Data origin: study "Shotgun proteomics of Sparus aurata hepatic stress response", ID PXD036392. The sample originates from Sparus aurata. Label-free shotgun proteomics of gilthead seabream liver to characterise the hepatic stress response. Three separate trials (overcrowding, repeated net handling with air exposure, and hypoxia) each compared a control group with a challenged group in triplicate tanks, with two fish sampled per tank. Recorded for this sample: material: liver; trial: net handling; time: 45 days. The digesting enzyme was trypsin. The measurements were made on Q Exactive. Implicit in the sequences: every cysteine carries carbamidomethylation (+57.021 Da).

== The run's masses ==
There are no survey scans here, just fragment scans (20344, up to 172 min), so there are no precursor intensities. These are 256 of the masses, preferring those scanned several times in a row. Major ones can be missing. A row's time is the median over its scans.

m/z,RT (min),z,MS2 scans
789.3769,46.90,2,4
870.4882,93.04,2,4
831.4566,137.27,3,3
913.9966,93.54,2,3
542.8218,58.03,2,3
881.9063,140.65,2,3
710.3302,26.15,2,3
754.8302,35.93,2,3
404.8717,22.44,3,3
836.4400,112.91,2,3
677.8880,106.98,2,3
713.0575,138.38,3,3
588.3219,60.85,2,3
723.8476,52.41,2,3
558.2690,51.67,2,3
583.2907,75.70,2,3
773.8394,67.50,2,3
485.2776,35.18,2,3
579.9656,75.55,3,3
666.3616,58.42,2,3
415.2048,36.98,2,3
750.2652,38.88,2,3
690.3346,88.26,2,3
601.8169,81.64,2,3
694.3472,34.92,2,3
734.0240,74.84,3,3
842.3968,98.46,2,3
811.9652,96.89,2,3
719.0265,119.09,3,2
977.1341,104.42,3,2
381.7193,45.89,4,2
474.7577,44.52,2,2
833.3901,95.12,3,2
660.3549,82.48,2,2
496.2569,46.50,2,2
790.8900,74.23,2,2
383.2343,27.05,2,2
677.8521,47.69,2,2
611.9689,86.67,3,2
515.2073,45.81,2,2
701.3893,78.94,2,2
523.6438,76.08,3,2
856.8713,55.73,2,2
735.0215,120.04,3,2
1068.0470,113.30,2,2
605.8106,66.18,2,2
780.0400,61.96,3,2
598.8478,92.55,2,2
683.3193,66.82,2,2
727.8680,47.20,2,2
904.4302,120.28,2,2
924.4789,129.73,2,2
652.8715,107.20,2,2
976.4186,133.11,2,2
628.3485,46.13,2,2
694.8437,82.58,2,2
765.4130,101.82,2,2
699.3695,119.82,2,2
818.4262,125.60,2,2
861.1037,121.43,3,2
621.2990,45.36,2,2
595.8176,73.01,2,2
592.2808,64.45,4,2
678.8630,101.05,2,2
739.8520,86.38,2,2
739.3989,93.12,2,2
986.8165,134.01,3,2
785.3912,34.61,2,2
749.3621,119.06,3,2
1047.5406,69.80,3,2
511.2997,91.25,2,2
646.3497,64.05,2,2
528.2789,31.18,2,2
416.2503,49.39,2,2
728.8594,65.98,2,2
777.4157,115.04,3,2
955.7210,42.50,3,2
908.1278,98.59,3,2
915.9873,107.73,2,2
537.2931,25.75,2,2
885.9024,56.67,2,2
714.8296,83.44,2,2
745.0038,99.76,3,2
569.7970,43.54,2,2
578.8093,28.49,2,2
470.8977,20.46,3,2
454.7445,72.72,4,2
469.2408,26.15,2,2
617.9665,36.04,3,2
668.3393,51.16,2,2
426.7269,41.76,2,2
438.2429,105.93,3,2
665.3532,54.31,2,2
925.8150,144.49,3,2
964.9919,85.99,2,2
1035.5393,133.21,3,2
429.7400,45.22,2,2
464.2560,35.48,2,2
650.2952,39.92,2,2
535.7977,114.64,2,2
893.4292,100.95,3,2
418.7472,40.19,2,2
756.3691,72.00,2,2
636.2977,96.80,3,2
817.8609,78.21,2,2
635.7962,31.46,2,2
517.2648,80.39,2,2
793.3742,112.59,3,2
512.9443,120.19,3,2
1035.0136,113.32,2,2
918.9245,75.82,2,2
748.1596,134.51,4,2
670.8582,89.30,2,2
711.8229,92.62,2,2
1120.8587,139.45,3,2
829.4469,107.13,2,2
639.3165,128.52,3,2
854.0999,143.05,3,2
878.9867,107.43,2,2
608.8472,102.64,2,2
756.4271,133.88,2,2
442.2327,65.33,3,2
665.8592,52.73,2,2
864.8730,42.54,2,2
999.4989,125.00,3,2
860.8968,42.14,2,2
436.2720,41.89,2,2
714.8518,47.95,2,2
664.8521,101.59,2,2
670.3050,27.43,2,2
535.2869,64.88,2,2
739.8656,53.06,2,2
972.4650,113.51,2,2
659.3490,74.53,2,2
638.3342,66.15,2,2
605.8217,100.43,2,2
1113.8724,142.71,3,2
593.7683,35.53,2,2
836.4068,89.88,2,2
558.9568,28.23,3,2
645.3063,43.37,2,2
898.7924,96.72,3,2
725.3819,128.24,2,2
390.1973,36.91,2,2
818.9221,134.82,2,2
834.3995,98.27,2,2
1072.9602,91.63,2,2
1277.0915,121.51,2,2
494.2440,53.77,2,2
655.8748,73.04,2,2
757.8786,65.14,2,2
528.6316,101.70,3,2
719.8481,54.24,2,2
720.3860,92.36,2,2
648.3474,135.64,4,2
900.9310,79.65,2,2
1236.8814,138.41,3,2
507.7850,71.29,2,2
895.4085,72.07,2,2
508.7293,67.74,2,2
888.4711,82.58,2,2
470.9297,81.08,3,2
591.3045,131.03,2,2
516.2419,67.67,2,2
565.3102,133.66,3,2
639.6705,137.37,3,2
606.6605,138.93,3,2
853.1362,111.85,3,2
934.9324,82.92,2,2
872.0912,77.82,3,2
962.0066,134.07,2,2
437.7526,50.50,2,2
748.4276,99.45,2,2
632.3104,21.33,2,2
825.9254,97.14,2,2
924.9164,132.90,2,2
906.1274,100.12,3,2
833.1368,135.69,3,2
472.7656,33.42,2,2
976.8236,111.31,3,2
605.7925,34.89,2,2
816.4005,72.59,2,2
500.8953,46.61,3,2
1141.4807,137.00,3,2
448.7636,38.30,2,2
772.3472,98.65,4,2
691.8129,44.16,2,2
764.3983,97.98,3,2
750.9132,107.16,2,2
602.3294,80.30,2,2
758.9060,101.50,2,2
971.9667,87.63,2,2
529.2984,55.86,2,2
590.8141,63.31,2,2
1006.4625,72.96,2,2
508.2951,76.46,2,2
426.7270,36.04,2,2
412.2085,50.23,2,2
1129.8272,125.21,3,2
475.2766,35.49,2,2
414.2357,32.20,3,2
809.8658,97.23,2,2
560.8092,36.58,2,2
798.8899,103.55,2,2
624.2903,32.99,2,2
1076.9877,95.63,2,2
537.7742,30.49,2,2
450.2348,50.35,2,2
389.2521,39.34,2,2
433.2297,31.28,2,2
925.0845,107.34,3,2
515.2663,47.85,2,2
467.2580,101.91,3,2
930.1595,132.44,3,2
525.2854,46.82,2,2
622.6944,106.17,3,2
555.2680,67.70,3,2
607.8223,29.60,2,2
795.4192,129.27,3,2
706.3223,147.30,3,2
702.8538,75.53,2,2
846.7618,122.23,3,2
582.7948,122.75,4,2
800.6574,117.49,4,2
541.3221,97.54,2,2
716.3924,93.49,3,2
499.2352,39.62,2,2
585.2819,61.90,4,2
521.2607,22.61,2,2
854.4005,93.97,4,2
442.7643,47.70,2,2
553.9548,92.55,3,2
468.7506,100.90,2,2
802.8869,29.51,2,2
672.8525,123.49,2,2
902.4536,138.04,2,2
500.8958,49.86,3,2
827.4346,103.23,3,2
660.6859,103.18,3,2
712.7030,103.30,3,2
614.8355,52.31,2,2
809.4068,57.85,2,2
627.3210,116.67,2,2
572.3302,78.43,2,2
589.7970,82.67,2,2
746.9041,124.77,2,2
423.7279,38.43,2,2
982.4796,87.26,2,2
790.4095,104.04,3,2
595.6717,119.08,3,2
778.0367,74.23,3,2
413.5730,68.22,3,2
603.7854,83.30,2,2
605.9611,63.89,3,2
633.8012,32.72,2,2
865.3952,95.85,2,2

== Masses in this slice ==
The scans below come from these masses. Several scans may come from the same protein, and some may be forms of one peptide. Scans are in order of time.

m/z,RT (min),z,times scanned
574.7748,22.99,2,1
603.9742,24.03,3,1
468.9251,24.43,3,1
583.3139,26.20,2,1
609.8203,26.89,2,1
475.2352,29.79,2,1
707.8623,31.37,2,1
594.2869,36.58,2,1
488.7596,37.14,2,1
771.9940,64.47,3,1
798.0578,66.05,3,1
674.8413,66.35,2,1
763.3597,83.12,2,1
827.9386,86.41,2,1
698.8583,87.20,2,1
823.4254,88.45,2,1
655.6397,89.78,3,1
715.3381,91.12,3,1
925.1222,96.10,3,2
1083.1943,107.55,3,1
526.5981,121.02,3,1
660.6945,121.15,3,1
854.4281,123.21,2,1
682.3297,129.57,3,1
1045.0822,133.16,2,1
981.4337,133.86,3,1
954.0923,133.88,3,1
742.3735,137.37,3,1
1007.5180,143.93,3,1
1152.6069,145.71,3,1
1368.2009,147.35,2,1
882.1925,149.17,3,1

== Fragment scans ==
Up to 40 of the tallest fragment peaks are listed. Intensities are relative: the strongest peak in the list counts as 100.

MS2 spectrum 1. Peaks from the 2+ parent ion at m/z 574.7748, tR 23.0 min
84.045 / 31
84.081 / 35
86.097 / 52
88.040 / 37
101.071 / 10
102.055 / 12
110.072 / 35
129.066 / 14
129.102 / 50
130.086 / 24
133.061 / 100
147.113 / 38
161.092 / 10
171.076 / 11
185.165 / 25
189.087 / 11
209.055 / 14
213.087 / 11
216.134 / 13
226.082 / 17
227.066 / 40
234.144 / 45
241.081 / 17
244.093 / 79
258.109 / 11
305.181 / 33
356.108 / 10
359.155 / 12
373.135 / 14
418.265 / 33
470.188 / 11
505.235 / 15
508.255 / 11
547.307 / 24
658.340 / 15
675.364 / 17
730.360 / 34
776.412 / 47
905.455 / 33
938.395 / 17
Marked peaks:
147.113: y1
234.144: y2
305.181: y3
418.265: y4
547.307: y5
675.364: y6
776.412: y7
905.455: y8
244.093: b2
373.135: b3
129.102: y1-H2O
130.086: y1-NH3
216.134: y2-H2O
658.340: y6-NH3
508.255: y9-H2O 2+
226.082: b2-H2O
227.066: b2-NH3
356.108: b3-NH3
88.040: a1
258.109: int QE
359.155: int QET
84.045: immonium E-H2O
84.081: immonium K-NH3
86.097: immonium L/I
101.071: immonium Q
102.055: immonium E
Suggested sequence: DQETQELASK
Reliability: secure

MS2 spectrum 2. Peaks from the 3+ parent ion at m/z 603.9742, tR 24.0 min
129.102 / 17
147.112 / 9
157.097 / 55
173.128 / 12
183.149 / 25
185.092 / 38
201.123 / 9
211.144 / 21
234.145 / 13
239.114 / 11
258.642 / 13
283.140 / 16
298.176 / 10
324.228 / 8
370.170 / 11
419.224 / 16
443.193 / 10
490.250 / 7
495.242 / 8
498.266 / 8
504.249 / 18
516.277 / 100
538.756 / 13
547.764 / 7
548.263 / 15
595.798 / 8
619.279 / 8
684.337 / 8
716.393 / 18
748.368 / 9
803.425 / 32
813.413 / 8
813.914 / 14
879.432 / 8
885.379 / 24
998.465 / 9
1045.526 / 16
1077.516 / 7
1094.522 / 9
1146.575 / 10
Marked peaks: none
Suggested sequence: unidentified

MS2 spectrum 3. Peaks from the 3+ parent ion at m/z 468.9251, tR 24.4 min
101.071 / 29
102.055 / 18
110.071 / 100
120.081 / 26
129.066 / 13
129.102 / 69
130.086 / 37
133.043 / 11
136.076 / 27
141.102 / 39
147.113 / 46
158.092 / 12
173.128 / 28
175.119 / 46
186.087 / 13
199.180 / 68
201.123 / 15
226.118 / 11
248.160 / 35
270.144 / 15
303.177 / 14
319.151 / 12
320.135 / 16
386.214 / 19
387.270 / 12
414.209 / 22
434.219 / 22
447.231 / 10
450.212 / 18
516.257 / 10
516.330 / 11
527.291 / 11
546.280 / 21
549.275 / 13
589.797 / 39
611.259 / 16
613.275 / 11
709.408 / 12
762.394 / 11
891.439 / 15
Marked peaks:
147.113: y1
248.160: y2
762.394: y6
891.439: y7
546.280: y9 2+
589.797: y10 2+
129.102: y1-H2O
130.086: y1-NH3
199.180: a2
101.071: immonium Q
102.055: immonium E
Suggested sequence: IISSLEQKEETK
Reliability: secure

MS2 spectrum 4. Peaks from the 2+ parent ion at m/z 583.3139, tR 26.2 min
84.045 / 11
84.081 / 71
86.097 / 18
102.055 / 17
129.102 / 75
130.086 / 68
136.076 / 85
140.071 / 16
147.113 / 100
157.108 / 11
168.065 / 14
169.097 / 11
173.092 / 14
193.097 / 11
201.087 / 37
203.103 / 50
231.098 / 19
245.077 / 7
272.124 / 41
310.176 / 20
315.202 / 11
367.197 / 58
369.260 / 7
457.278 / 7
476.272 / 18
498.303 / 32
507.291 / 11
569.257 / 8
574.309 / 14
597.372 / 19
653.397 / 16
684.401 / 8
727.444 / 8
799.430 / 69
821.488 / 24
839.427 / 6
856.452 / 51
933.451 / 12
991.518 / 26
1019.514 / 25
Marked peaks:
147.113: y1
310.176: y2
367.197: y3
569.257: y5
369.260: b3
498.303: b4
597.372: b5
684.401: b6
799.430: b7
856.452: b8
1019.514: b9
129.102: y1-H2O
130.086: y1-NH3
991.518: y9-H2O
839.427: b8-NH3
574.309: precursor-H2O 2+
84.045: immonium E-H2O
84.081: immonium K-NH3
86.097: immonium L/I
102.055: immonium E
136.076: immonium Y
Suggested sequence: RIVEVSDGYK
Reliability: secure

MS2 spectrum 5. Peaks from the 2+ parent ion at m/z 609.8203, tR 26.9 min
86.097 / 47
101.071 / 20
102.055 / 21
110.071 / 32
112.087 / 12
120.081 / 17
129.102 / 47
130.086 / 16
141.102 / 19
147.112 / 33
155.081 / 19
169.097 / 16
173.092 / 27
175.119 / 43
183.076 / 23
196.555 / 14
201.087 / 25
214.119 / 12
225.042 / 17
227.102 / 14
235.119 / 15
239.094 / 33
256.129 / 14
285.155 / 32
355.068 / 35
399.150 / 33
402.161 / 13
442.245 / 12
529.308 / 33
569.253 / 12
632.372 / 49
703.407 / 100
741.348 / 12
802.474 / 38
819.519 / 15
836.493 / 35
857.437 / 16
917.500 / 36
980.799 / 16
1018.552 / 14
Marked peaks:
175.119: y1
632.372: y5
703.407: y6
802.474: y7
917.500: y8
1018.552: y9
201.087: b2
183.076: b2-H2O
399.150: b4-H2O
569.253: b6-H2O
102.055: a1
173.092: a2
86.097: immonium L/I
112.087: immonium R-NH3
Suggested sequence: EATDVASEIKR
Reliability: secure

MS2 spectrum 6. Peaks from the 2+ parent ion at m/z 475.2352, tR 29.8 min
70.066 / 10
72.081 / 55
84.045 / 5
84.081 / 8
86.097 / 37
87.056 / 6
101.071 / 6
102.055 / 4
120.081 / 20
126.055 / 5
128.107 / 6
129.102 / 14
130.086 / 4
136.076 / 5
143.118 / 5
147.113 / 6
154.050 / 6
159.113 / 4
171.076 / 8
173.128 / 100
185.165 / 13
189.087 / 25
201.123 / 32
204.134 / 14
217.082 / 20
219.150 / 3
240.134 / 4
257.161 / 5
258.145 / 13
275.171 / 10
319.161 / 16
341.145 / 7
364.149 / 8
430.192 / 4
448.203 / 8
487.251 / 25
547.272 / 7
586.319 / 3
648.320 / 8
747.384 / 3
Marked peaks:
147.113: y1
275.171: y2
487.251: y4
586.319: y5
217.082: b2
364.149: b3
129.102: y1-H2O
130.086: y1-NH3
257.161: y2-H2O
258.145: y2-NH3
189.087: a2
341.145: int PDQ
70.066: immonium P
72.081: immonium V
84.045: immonium E-H2O
84.081: immonium K-NH3
101.071: immonium Q
102.055: immonium E
120.081: immonium F
Suggested sequence: SEFVPDQK
Reliability: secure
Looks chimeric with: SIVTVEDGK (2+, m/z 474.26): b2 201.123, y2 204.134, y3 319.161, y4 448.203, y5 547.272, y6 648.320, y7 747.384

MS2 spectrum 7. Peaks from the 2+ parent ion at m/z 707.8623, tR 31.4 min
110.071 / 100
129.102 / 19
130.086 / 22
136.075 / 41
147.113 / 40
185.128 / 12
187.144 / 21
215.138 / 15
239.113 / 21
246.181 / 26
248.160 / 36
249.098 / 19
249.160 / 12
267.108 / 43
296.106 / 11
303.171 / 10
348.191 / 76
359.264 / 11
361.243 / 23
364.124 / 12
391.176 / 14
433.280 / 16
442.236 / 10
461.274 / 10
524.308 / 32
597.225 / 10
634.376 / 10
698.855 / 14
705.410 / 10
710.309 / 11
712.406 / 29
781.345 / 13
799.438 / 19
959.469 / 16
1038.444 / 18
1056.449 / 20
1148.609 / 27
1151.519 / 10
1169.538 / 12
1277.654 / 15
Marked peaks:
147.113: y1
246.181: y2
359.264: y3
634.376: y6
705.410: y7
1148.609: y11
1277.654: y12
267.108: b2
597.225: b5
710.309: b6
781.345: b7
391.176: b7 2+
1056.449: b10
1169.538: b11
129.102: y1-H2O
130.086: y1-NH3
249.098: b2-H2O
364.124: b3-H2O
1038.444: b10-H2O
1151.519: b11-H2O
239.113: a2
698.855: precursor-H2O 2+
185.128: int LA
187.144: int TI-CO
215.138: int TI
110.071: immonium H
Suggested sequence: HEDTNLASSTIVK
Reliability: secure

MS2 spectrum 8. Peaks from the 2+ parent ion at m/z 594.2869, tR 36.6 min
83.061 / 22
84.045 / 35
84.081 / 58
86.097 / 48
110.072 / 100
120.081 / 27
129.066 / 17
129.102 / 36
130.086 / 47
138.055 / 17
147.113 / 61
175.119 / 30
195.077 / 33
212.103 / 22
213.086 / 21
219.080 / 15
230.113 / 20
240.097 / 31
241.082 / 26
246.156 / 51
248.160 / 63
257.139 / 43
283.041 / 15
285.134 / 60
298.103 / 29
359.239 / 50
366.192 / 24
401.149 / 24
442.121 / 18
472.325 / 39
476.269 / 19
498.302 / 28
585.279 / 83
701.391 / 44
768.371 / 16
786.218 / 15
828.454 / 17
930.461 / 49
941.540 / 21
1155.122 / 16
Marked peaks:
175.119: y1
246.156: y2
359.239: y3
472.325: y4
701.391: y6
930.461: y9
240.097: b2-H2O
241.082: b2-NH3
298.103: b3-NH3
230.113: a2
585.279: precursor-H2O 2+
84.045: immonium E-H2O
86.097: immonium L/I
Suggested sequence: QEGGDNDLLAR
Reliability: secure

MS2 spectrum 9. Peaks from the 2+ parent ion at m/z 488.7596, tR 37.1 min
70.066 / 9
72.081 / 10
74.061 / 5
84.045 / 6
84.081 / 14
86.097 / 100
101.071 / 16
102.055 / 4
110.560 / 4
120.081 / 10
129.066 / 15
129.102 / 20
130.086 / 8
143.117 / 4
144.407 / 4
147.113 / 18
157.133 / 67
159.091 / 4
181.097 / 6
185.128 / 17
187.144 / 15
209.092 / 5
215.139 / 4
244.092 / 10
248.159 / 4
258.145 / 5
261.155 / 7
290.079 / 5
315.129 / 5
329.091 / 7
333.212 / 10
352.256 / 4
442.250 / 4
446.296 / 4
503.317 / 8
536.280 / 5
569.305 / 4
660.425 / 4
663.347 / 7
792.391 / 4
Marked peaks:
147.113: y1
333.212: y3
446.296: y4
503.317: y5
663.347: y6
792.391: y7
185.128: b2
129.102: y1-H2O
130.086: y1-NH3
215.139: y4-NH3 2+
157.133: a2
258.145: int GLS
290.079: int EC
72.081: immonium V
84.045: immonium E-H2O
84.081: immonium K-NH3
86.097: immonium L/I
102.055: immonium E
Suggested sequence: AIECGLSVK
Reliability: secure

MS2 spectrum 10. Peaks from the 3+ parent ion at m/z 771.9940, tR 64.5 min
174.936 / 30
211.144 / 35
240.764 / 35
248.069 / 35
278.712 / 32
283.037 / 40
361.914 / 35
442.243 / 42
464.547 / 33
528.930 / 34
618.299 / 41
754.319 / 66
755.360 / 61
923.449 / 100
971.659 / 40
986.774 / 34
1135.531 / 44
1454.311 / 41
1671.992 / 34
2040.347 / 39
Marked peaks:
618.299: y5
755.360: y6
923.449: y8
1135.531: y10
754.319: y13 2+
248.069: b2
211.144: int PL
Suggested sequence: SCDPLYAPCDPDPAHSPVCR
Reliability: probable

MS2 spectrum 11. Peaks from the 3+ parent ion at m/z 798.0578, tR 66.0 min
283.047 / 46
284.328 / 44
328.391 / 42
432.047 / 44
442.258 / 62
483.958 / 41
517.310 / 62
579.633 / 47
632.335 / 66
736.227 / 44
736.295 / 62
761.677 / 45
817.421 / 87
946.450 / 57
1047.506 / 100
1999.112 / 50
Marked peaks:
517.310: y4
632.335: y5
817.421: y7
946.450: y8
1047.506: y9
Suggested sequence: LSSSESRIDQLETENADLQTR
Reliability: probable

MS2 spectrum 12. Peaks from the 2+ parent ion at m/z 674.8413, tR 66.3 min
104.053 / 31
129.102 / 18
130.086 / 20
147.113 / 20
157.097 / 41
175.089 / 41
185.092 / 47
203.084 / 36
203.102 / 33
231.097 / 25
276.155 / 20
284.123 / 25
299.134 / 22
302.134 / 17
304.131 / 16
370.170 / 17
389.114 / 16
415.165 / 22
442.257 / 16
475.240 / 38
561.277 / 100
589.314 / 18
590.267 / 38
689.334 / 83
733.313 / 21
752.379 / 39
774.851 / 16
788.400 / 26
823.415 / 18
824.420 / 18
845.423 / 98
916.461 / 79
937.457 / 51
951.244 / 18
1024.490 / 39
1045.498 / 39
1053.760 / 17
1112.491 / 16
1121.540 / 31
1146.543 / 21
Marked peaks:
147.113: y1
276.155: y2
589.314: y5
752.379: y6
823.415: y7
937.457: y8
1024.490: y9
1121.540: y10
561.277: y10 2+
129.102: y1-H2O
130.086: y1-NH3
299.134: int PSN
370.170: int PSNA
824.420: y7 M+1
Suggested sequence: GGLPSNAYEAIEK
Reliability: secure

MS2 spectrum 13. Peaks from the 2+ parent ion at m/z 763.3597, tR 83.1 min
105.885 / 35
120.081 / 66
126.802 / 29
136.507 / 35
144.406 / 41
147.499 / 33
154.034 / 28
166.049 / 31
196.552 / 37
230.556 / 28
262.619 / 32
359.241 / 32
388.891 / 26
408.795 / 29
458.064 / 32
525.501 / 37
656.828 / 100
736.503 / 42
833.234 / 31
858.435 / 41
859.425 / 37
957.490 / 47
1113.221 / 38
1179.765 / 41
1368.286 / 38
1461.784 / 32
Marked peaks:
359.241: y3
858.435: y8
957.490: y9
120.081: immonium F
Suggested sequence: FCNFVASEPDIAR
Reliability: probable

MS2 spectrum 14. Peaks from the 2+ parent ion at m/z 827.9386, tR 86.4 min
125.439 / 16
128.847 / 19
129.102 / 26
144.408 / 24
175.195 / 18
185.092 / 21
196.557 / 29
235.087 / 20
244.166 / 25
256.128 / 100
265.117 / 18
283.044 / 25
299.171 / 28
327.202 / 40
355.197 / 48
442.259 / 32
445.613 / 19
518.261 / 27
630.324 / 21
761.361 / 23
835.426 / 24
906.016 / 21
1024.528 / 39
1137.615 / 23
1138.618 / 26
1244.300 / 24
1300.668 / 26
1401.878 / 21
Marked peaks:
244.166: y2
1024.528: y10
1137.615: y11
1300.668: y12
185.092: b2
256.128: b3
355.197: b4
518.261: b5
129.102: y1-H2O
327.202: a4
1138.618: y11 M+1
Suggested sequence: SPAVYIYTSGTTGLPK
Reliability: probable

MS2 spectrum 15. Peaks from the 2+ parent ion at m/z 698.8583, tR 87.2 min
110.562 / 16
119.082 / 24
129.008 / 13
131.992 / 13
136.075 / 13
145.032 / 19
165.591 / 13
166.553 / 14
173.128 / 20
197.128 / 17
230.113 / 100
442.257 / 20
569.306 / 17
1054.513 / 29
Marked peaks:
569.306: y4
1054.513: y9
230.113: b2
Suggested sequence: TQLPSAETFQFK
Reliability: probable

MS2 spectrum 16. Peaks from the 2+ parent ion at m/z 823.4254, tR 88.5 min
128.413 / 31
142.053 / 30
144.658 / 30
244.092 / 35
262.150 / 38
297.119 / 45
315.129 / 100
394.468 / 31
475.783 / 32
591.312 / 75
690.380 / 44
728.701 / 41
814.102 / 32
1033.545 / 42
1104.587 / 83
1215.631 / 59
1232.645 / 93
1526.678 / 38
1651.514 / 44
Marked peaks:
262.150: y2
591.312: y5
690.380: y6
1033.545: y9
1104.587: y10
1232.645: y11
244.092: b2
315.129: b3
297.119: b3-H2O
Suggested sequence: ENAVQATELVSLESR
Reliability: secure

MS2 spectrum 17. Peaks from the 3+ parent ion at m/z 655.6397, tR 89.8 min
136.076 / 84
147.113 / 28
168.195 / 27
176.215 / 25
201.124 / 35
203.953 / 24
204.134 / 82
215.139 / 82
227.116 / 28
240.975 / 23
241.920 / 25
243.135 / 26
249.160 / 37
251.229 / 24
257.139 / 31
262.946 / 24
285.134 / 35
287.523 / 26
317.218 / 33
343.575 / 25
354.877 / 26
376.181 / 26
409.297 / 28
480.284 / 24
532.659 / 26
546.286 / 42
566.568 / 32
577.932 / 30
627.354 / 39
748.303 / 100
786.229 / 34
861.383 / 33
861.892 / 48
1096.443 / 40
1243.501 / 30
Marked peaks:
147.113: y1
204.134: y2
317.218: y3
480.284: y4
627.354: y5
861.892: y14 2+
243.135: b2
215.139: a2
136.076: immonium Y
Suggested sequence: LEGCYTRDEVDFYLGK
Reliability: probable

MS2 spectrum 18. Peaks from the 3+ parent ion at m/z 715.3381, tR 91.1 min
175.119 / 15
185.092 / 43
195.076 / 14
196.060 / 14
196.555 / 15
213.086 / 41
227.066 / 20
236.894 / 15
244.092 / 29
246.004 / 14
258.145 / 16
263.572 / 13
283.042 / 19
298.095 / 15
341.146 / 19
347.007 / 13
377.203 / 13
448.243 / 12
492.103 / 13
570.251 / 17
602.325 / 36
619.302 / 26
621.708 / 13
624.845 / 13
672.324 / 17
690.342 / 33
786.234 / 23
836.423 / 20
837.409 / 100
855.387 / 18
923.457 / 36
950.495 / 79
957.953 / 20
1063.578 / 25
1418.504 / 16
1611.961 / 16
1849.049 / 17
Marked peaks:
377.203: y3
619.302: y5
690.342: y6
837.409: y7
950.495: y8
1063.578: y9
213.086: b2
341.146: b3
258.145: y2-H2O
672.324: y6-H2O
957.953: y16-NH3 2+
195.076: b2-H2O
185.092: a2
244.092: int QD
298.095: int CH
570.251: int PQDQT
Suggested sequence: DPQDQTVCHLLFANQTEK
Reliability: probable

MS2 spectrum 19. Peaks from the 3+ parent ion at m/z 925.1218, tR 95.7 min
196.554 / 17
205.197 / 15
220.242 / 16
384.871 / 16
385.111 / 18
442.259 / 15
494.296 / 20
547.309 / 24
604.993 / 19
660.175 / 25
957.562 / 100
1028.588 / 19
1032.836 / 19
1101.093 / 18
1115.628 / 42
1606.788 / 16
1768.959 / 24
Marked peaks:
547.309: y5
957.562: y9
1028.588: y10
1115.628: y11
Suggested sequence: GAGETTGVVHFEQESESAPVTLTGEIK
Reliability: uncertain

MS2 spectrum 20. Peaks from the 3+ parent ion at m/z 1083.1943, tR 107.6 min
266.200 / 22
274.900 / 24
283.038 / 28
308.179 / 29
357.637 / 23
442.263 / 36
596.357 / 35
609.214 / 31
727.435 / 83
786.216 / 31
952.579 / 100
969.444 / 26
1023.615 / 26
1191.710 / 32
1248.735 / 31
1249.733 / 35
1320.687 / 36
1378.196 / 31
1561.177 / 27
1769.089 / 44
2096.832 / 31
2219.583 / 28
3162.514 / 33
Marked peaks:
727.435: y7
952.579: y9
1023.615: y10
1191.710: y12
596.357: y12 2+
1248.735: y13
609.214: b6
1249.733: y13 M+1
Suggested sequence: ASGDYDGTQIQCEAELNFGPAAPKPPSVLSK
Reliability: uncertain

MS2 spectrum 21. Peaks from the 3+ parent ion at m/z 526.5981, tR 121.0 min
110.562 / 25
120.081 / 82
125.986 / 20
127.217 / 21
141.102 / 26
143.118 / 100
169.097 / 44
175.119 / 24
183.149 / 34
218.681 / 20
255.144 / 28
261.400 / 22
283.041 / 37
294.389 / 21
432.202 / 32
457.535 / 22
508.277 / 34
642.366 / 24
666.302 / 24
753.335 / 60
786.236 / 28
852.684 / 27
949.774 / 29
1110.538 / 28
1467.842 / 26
Marked peaks:
175.119: y1
432.202: y3
666.302: y5
753.335: y6
1110.538: y9
255.144: y2-NH3
143.118: a2
141.102: int PA-CO
169.097: int PA
508.277: int PAEPL
120.081: immonium F
Suggested sequence: GIPAEPLFSSFCPR
Reliability: probable

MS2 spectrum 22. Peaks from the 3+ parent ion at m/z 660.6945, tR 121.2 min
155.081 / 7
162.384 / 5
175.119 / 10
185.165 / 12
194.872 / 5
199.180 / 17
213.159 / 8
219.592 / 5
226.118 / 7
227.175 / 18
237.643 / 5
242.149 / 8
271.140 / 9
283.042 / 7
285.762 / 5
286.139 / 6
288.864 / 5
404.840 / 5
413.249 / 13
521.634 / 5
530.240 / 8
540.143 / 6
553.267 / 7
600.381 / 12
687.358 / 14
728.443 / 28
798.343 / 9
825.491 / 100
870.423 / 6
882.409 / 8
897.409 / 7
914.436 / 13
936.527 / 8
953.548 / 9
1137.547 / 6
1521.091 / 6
Marked peaks:
175.119: y1
600.381: y6
728.443: y8
825.491: y9
413.249: y9 2+
953.548: y10
286.139: b3
914.436: b9
936.527: y10-NH3
798.343: b8-NH3
897.409: b9-NH3
155.081: int PG
185.165: int VL-CO
199.180: int LL-CO
213.159: int VL
226.118: int QP
227.175: int LL
242.149: int LQ
271.140: int VGN
Suggested sequence: LGDVCVGNVLQPGAGALLAR
Reliability: probable

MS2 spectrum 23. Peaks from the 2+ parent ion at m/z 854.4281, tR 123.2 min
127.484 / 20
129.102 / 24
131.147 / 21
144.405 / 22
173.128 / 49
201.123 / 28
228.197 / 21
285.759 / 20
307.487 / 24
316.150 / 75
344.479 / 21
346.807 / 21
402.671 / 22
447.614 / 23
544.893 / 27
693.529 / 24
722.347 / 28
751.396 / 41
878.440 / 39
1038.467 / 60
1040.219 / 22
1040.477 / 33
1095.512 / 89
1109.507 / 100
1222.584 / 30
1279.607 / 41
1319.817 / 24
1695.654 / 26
Marked peaks:
722.347: y6
878.440: y8
1038.467: y9
1109.507: y10
1222.584: y11
1279.607: y12
201.123: b2
316.150: b3
173.128: a2
Suggested sequence: SIDLGLACGVESMSLR
Reliability: secure

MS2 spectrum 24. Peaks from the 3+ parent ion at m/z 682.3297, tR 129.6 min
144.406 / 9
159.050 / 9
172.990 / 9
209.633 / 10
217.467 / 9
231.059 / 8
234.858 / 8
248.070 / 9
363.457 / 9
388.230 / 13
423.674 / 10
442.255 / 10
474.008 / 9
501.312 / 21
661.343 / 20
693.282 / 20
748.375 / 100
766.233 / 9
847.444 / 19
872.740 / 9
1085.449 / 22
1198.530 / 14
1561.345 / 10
Marked peaks:
388.230: y3
501.312: y4
661.343: y5
748.375: y6
847.444: y7
1085.449: b10
1198.530: b11
248.070: int SC
693.282: int PHDVED
Suggested sequence: ASSFPHDVEDLVSCLNVR
Reliability: probable

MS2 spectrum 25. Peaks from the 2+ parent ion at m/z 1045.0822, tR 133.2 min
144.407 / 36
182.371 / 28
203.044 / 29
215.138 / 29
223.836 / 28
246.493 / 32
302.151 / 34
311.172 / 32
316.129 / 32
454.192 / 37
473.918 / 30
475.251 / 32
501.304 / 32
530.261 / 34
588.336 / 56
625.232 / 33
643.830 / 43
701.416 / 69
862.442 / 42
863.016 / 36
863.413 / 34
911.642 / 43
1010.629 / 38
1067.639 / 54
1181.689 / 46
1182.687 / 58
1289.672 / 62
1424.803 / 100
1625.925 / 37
Marked peaks:
475.251: y4
588.336: y5
701.416: y6
1010.629: y9
1067.639: y10
1181.689: y11
1424.803: y14
215.138: b2
1289.672: b13
1182.687: y11 M+1
Suggested sequence: LTYSTVSGVNGPLVILDNVK
Reliability: probable

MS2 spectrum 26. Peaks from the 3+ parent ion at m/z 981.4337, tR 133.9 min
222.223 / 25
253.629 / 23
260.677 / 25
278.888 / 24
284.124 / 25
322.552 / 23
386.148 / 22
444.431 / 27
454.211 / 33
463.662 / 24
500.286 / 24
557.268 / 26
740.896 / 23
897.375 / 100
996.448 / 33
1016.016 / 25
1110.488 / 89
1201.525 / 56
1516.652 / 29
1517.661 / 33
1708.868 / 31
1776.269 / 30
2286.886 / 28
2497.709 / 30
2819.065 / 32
Marked peaks:
454.211: y3
897.375: y7
996.448: y8
1110.488: y9
1516.652: y12
1201.525: b10
284.124: b3-H2O
386.148: int PQC
1517.661: y12 M+1
Suggested sequence: VDSVTDWHFNPQCFVNVGEEQCFK
Reliability: probable

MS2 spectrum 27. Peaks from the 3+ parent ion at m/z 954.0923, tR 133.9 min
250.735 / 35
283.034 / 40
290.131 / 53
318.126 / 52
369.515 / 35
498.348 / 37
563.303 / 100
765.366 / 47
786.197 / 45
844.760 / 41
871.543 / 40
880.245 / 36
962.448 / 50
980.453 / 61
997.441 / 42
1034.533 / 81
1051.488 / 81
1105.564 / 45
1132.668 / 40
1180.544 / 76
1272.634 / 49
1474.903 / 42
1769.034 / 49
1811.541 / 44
Marked peaks:
563.303: y5
765.366: y7
980.453: y9
1051.488: y10
318.126: b2
962.448: y9-H2O
290.131: a2
Suggested sequence: MWTTNGTQADWMCLLANTSDGPPHR
Reliability: uncertain

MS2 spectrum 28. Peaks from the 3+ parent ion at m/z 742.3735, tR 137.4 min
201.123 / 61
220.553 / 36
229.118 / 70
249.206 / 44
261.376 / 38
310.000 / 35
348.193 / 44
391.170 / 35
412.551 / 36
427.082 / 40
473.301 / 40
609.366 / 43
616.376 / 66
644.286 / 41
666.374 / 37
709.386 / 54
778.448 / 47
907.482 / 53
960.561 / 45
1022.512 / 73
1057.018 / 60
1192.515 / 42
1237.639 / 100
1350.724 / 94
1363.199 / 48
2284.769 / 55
Marked peaks:
778.448: y6
907.482: y7
1022.512: y8
1237.639: y10
1350.724: y11
229.118: b2
201.123: a2
348.193: int FIS
Suggested sequence: IDVDNNGFISKDELTELFR
Reliability: probable

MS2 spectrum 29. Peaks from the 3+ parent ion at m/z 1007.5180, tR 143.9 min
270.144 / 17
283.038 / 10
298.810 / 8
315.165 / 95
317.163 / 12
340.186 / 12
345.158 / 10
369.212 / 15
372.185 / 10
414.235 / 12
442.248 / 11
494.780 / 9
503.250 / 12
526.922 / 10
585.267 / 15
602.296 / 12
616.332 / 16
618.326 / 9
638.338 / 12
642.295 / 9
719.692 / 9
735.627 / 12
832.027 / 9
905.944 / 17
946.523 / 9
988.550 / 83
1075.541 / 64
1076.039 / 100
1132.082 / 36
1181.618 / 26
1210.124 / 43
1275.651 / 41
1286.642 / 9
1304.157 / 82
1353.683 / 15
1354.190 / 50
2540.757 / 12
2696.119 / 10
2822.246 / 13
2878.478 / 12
Marked peaks:
618.326: y5
988.550: y9
494.780: y9 2+
1275.651: y12
638.338: y12 2+
905.944: y17 2+
1075.541: y20 2+
1132.082: y21 2+
1181.618: y22 2+
1210.124: y23 2+
1304.157: y25 2+
1353.683: y26 2+
315.165: b3
414.235: b4
602.296: b6
442.248: y3-H2O
585.267: b6-NH3
642.295: b7-NH3
340.186: int PLE
345.158: int VGMG
503.250: int PLEY
616.332: int PLEYL
1076.039: y20 2+ M+1
Suggested sequence: SNLVGMGVIPLEYLSGDTADSLGLTGRER
Reliability: probable

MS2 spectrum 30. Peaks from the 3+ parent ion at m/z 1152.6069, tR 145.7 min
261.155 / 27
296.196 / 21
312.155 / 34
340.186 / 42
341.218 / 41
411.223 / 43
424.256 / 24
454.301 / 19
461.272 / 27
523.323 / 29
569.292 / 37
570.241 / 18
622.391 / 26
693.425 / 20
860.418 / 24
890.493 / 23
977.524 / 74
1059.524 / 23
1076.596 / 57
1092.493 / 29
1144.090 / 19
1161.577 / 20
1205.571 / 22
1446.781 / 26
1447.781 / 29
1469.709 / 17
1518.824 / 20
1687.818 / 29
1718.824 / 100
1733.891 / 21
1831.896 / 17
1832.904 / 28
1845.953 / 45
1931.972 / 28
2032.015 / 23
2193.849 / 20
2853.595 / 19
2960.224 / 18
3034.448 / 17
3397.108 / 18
Marked peaks:
1092.493: y10
1205.571: y11
1718.824: y16
1831.896: y17
2032.015: y19
569.292: b6
1832.904: y17 M+1
Suggested sequence: ASPEIAPVVQVVAYTVLPSETVIAHSADFSTEK
Reliability: uncertain
Other possibilities: NILIATGSEVTPFPGIPVDEESIVSSTGALSLNK (outside chance)
The fragments do not clearly separate these candidates.

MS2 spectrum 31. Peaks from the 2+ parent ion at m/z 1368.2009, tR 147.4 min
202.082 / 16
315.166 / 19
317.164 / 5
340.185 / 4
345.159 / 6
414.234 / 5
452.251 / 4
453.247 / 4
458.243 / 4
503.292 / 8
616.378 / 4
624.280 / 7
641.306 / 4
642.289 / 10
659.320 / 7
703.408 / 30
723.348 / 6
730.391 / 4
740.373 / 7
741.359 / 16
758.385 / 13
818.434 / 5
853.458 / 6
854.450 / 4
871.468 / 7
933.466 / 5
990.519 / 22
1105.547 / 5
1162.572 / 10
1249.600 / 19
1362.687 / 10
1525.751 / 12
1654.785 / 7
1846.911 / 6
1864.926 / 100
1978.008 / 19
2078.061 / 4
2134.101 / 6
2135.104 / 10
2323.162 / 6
Relative to scan 29, the neutral mass is about 285.14 Da lighter. Shared peaks include that scan's b3 and b4. Shifted by that mass: scan 29's y9 to 703.408 (y7 here), y12 to 990.519 (y10 here).
Marked peaks:
503.292: y5
616.378: y6
703.408: y7
818.434: y8
990.519: y10
1105.547: y11
1162.572: y12
1249.600: y13
1362.687: y14
1525.751: y15
1654.785: y16
1864.926: y18
1978.008: y19
2134.101: y21
202.082: b2
315.166: b3
414.234: b4
659.320: b7
758.385: b8
871.468: b9
1846.911: b18
453.247: b5-H2O
641.306: b7-H2O
642.289: b7-NH3
740.373: b8-H2O
741.359: b8-NH3
853.458: b9-H2O
854.450: b9-NH3
730.391: a8
340.185: int PLE
345.159: int VGMG
2135.104: y21 M+1
Suggested sequence: SNLVGMGVIPLEYLSGDTADSLGLTGR
Reliability: secure

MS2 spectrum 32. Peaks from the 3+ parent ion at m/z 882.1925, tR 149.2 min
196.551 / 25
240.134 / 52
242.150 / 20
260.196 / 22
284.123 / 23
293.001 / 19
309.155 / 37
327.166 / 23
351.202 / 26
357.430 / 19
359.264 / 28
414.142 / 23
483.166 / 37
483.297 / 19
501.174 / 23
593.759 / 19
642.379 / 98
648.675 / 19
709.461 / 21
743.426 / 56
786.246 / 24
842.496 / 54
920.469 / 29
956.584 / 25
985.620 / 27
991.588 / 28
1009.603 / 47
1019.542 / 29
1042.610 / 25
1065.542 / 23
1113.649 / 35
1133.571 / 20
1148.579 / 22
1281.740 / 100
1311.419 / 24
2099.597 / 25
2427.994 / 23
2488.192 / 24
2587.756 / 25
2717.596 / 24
Marked peaks:
260.196: y2
359.264: y3
642.379: y6
743.426: y7
842.496: y8
1042.610: y10
1113.649: y11
1281.740: y13
242.150: b3
483.297: b5
709.461: b7
1009.603: b11
991.588: b11-H2O
240.134: int PAA
284.123: int PAD
327.166: int PAAS
Suggested sequence: LGALQLLTAGAIAGIPAASLVTPADVIK
Reliability: probable

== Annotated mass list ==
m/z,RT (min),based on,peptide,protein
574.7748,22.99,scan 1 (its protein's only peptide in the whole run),DQETQELASK,PURB (rests on one peptide)
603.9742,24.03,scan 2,unlabelled,-
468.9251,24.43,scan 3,IISSLEQKEETK,14-3-3 protein epsilon (A0A671W001)
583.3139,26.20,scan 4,RIVEVSDGYK,UGDH
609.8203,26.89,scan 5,EATDVASEIKR,NOP56
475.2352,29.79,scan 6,SEFVPDQK,PHYH
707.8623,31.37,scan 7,HEDTNLASSTIVK,ARRB2
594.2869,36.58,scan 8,QEGGDNDLLAR,ADSL
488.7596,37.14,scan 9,AIECGLSVK,ACO1
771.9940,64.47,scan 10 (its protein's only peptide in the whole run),SCDPLYAPCDPDPAHSPVCR,APPL1 (rests on one peptide)
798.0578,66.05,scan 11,LSSSESRIDQLETENADLQTR,a variant or close relative of C1q domain-containing protein (A0A671X089)
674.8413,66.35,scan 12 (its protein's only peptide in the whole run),GGLPSNAYEAIEK,ctsf (rests on one peptide)
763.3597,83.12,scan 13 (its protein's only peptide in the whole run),FCNFVASEPDIAR,MTR (rests on one peptide)
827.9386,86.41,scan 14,SPAVYIYTSGTTGLPK,long-chain-fatty-acid--CoA ligase (A0A671VXI1)
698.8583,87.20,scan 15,TQLPSAETFQFK,uba1
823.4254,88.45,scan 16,ENAVQATELVSLESR,C1q domain-containing protein (A0A671X089)
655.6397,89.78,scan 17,LEGCYTRDEVDFYLGK,RPL35A
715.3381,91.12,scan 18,DPQDQTVCHLLFANQTEK,CYB5R3
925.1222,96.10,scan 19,GAGETTGVVHFEQESESAPVTLTGEIK (uncertain),"Cu-Zn-SOD, if the peptide is right"
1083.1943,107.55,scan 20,ASGDYDGTQIQCEAELNFGPAAPKPPSVLSK (uncertain),"Ig-like domain-containing protein (A0A671VA98), if the peptide is right"
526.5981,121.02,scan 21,GIPAEPLFSSFCPR,HEXB
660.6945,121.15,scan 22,LGDVCVGNVLQPGAGALLAR,ACAA1
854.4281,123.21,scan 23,SIDLGLACGVESMSLR,ACAA1
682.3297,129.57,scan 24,ASSFPHDVEDLVSCLNVR,Alpha-2-macroglobulin domain-containing protein (A0A671V1M2)
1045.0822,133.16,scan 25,LTYSTVSGVNGPLVILDNVK,atp6v1ba
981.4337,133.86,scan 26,VDSVTDWHFNPQCFVNVGEEQCFK,Ig-like domain-containing protein (A0A671VA98)
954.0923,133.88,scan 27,MWTTNGTQADWMCLLANTSDGPPHR (uncertain),"Zgc:85777 (A0A671TMC3), if the peptide is right"
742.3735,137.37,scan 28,IDVDNNGFISKDELTELFR,LCP1
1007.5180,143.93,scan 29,SNLVGMGVIPLEYLSGDTADSLGLTGRER,ACO1
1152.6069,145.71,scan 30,ASPEIAPVVQVVAYTVLPSETVIAHSADFSTEK (uncertain),"Alpha-2-macroglobulin domain-containing protein (A0A671V1M2), if the peptide is right"
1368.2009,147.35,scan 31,SNLVGMGVIPLEYLSGDTADSLGLTGR,ACO1
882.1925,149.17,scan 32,LGALQLLTAGAIAGIPAASLVTPADVIK,SLC25A12

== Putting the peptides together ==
- Scans 9, 29 and 31: 3 peptides of Cytoplasmic aconitate hydratase (ACO1, A0A671UBD4). These scans cover residues 469-477 and 819-847 of its 903 residues.
- Scans 11 and 16: 2 peptides of C1q domain-containing protein (A0A671X089) or of its close relatives.
- Scans 22 and 23: 2 peptides of Acetyl-CoA acyltransferase 1 (ACAA1, A0A671VMM4). These scans cover residues 81-100 and 139-154 of its 422 residues.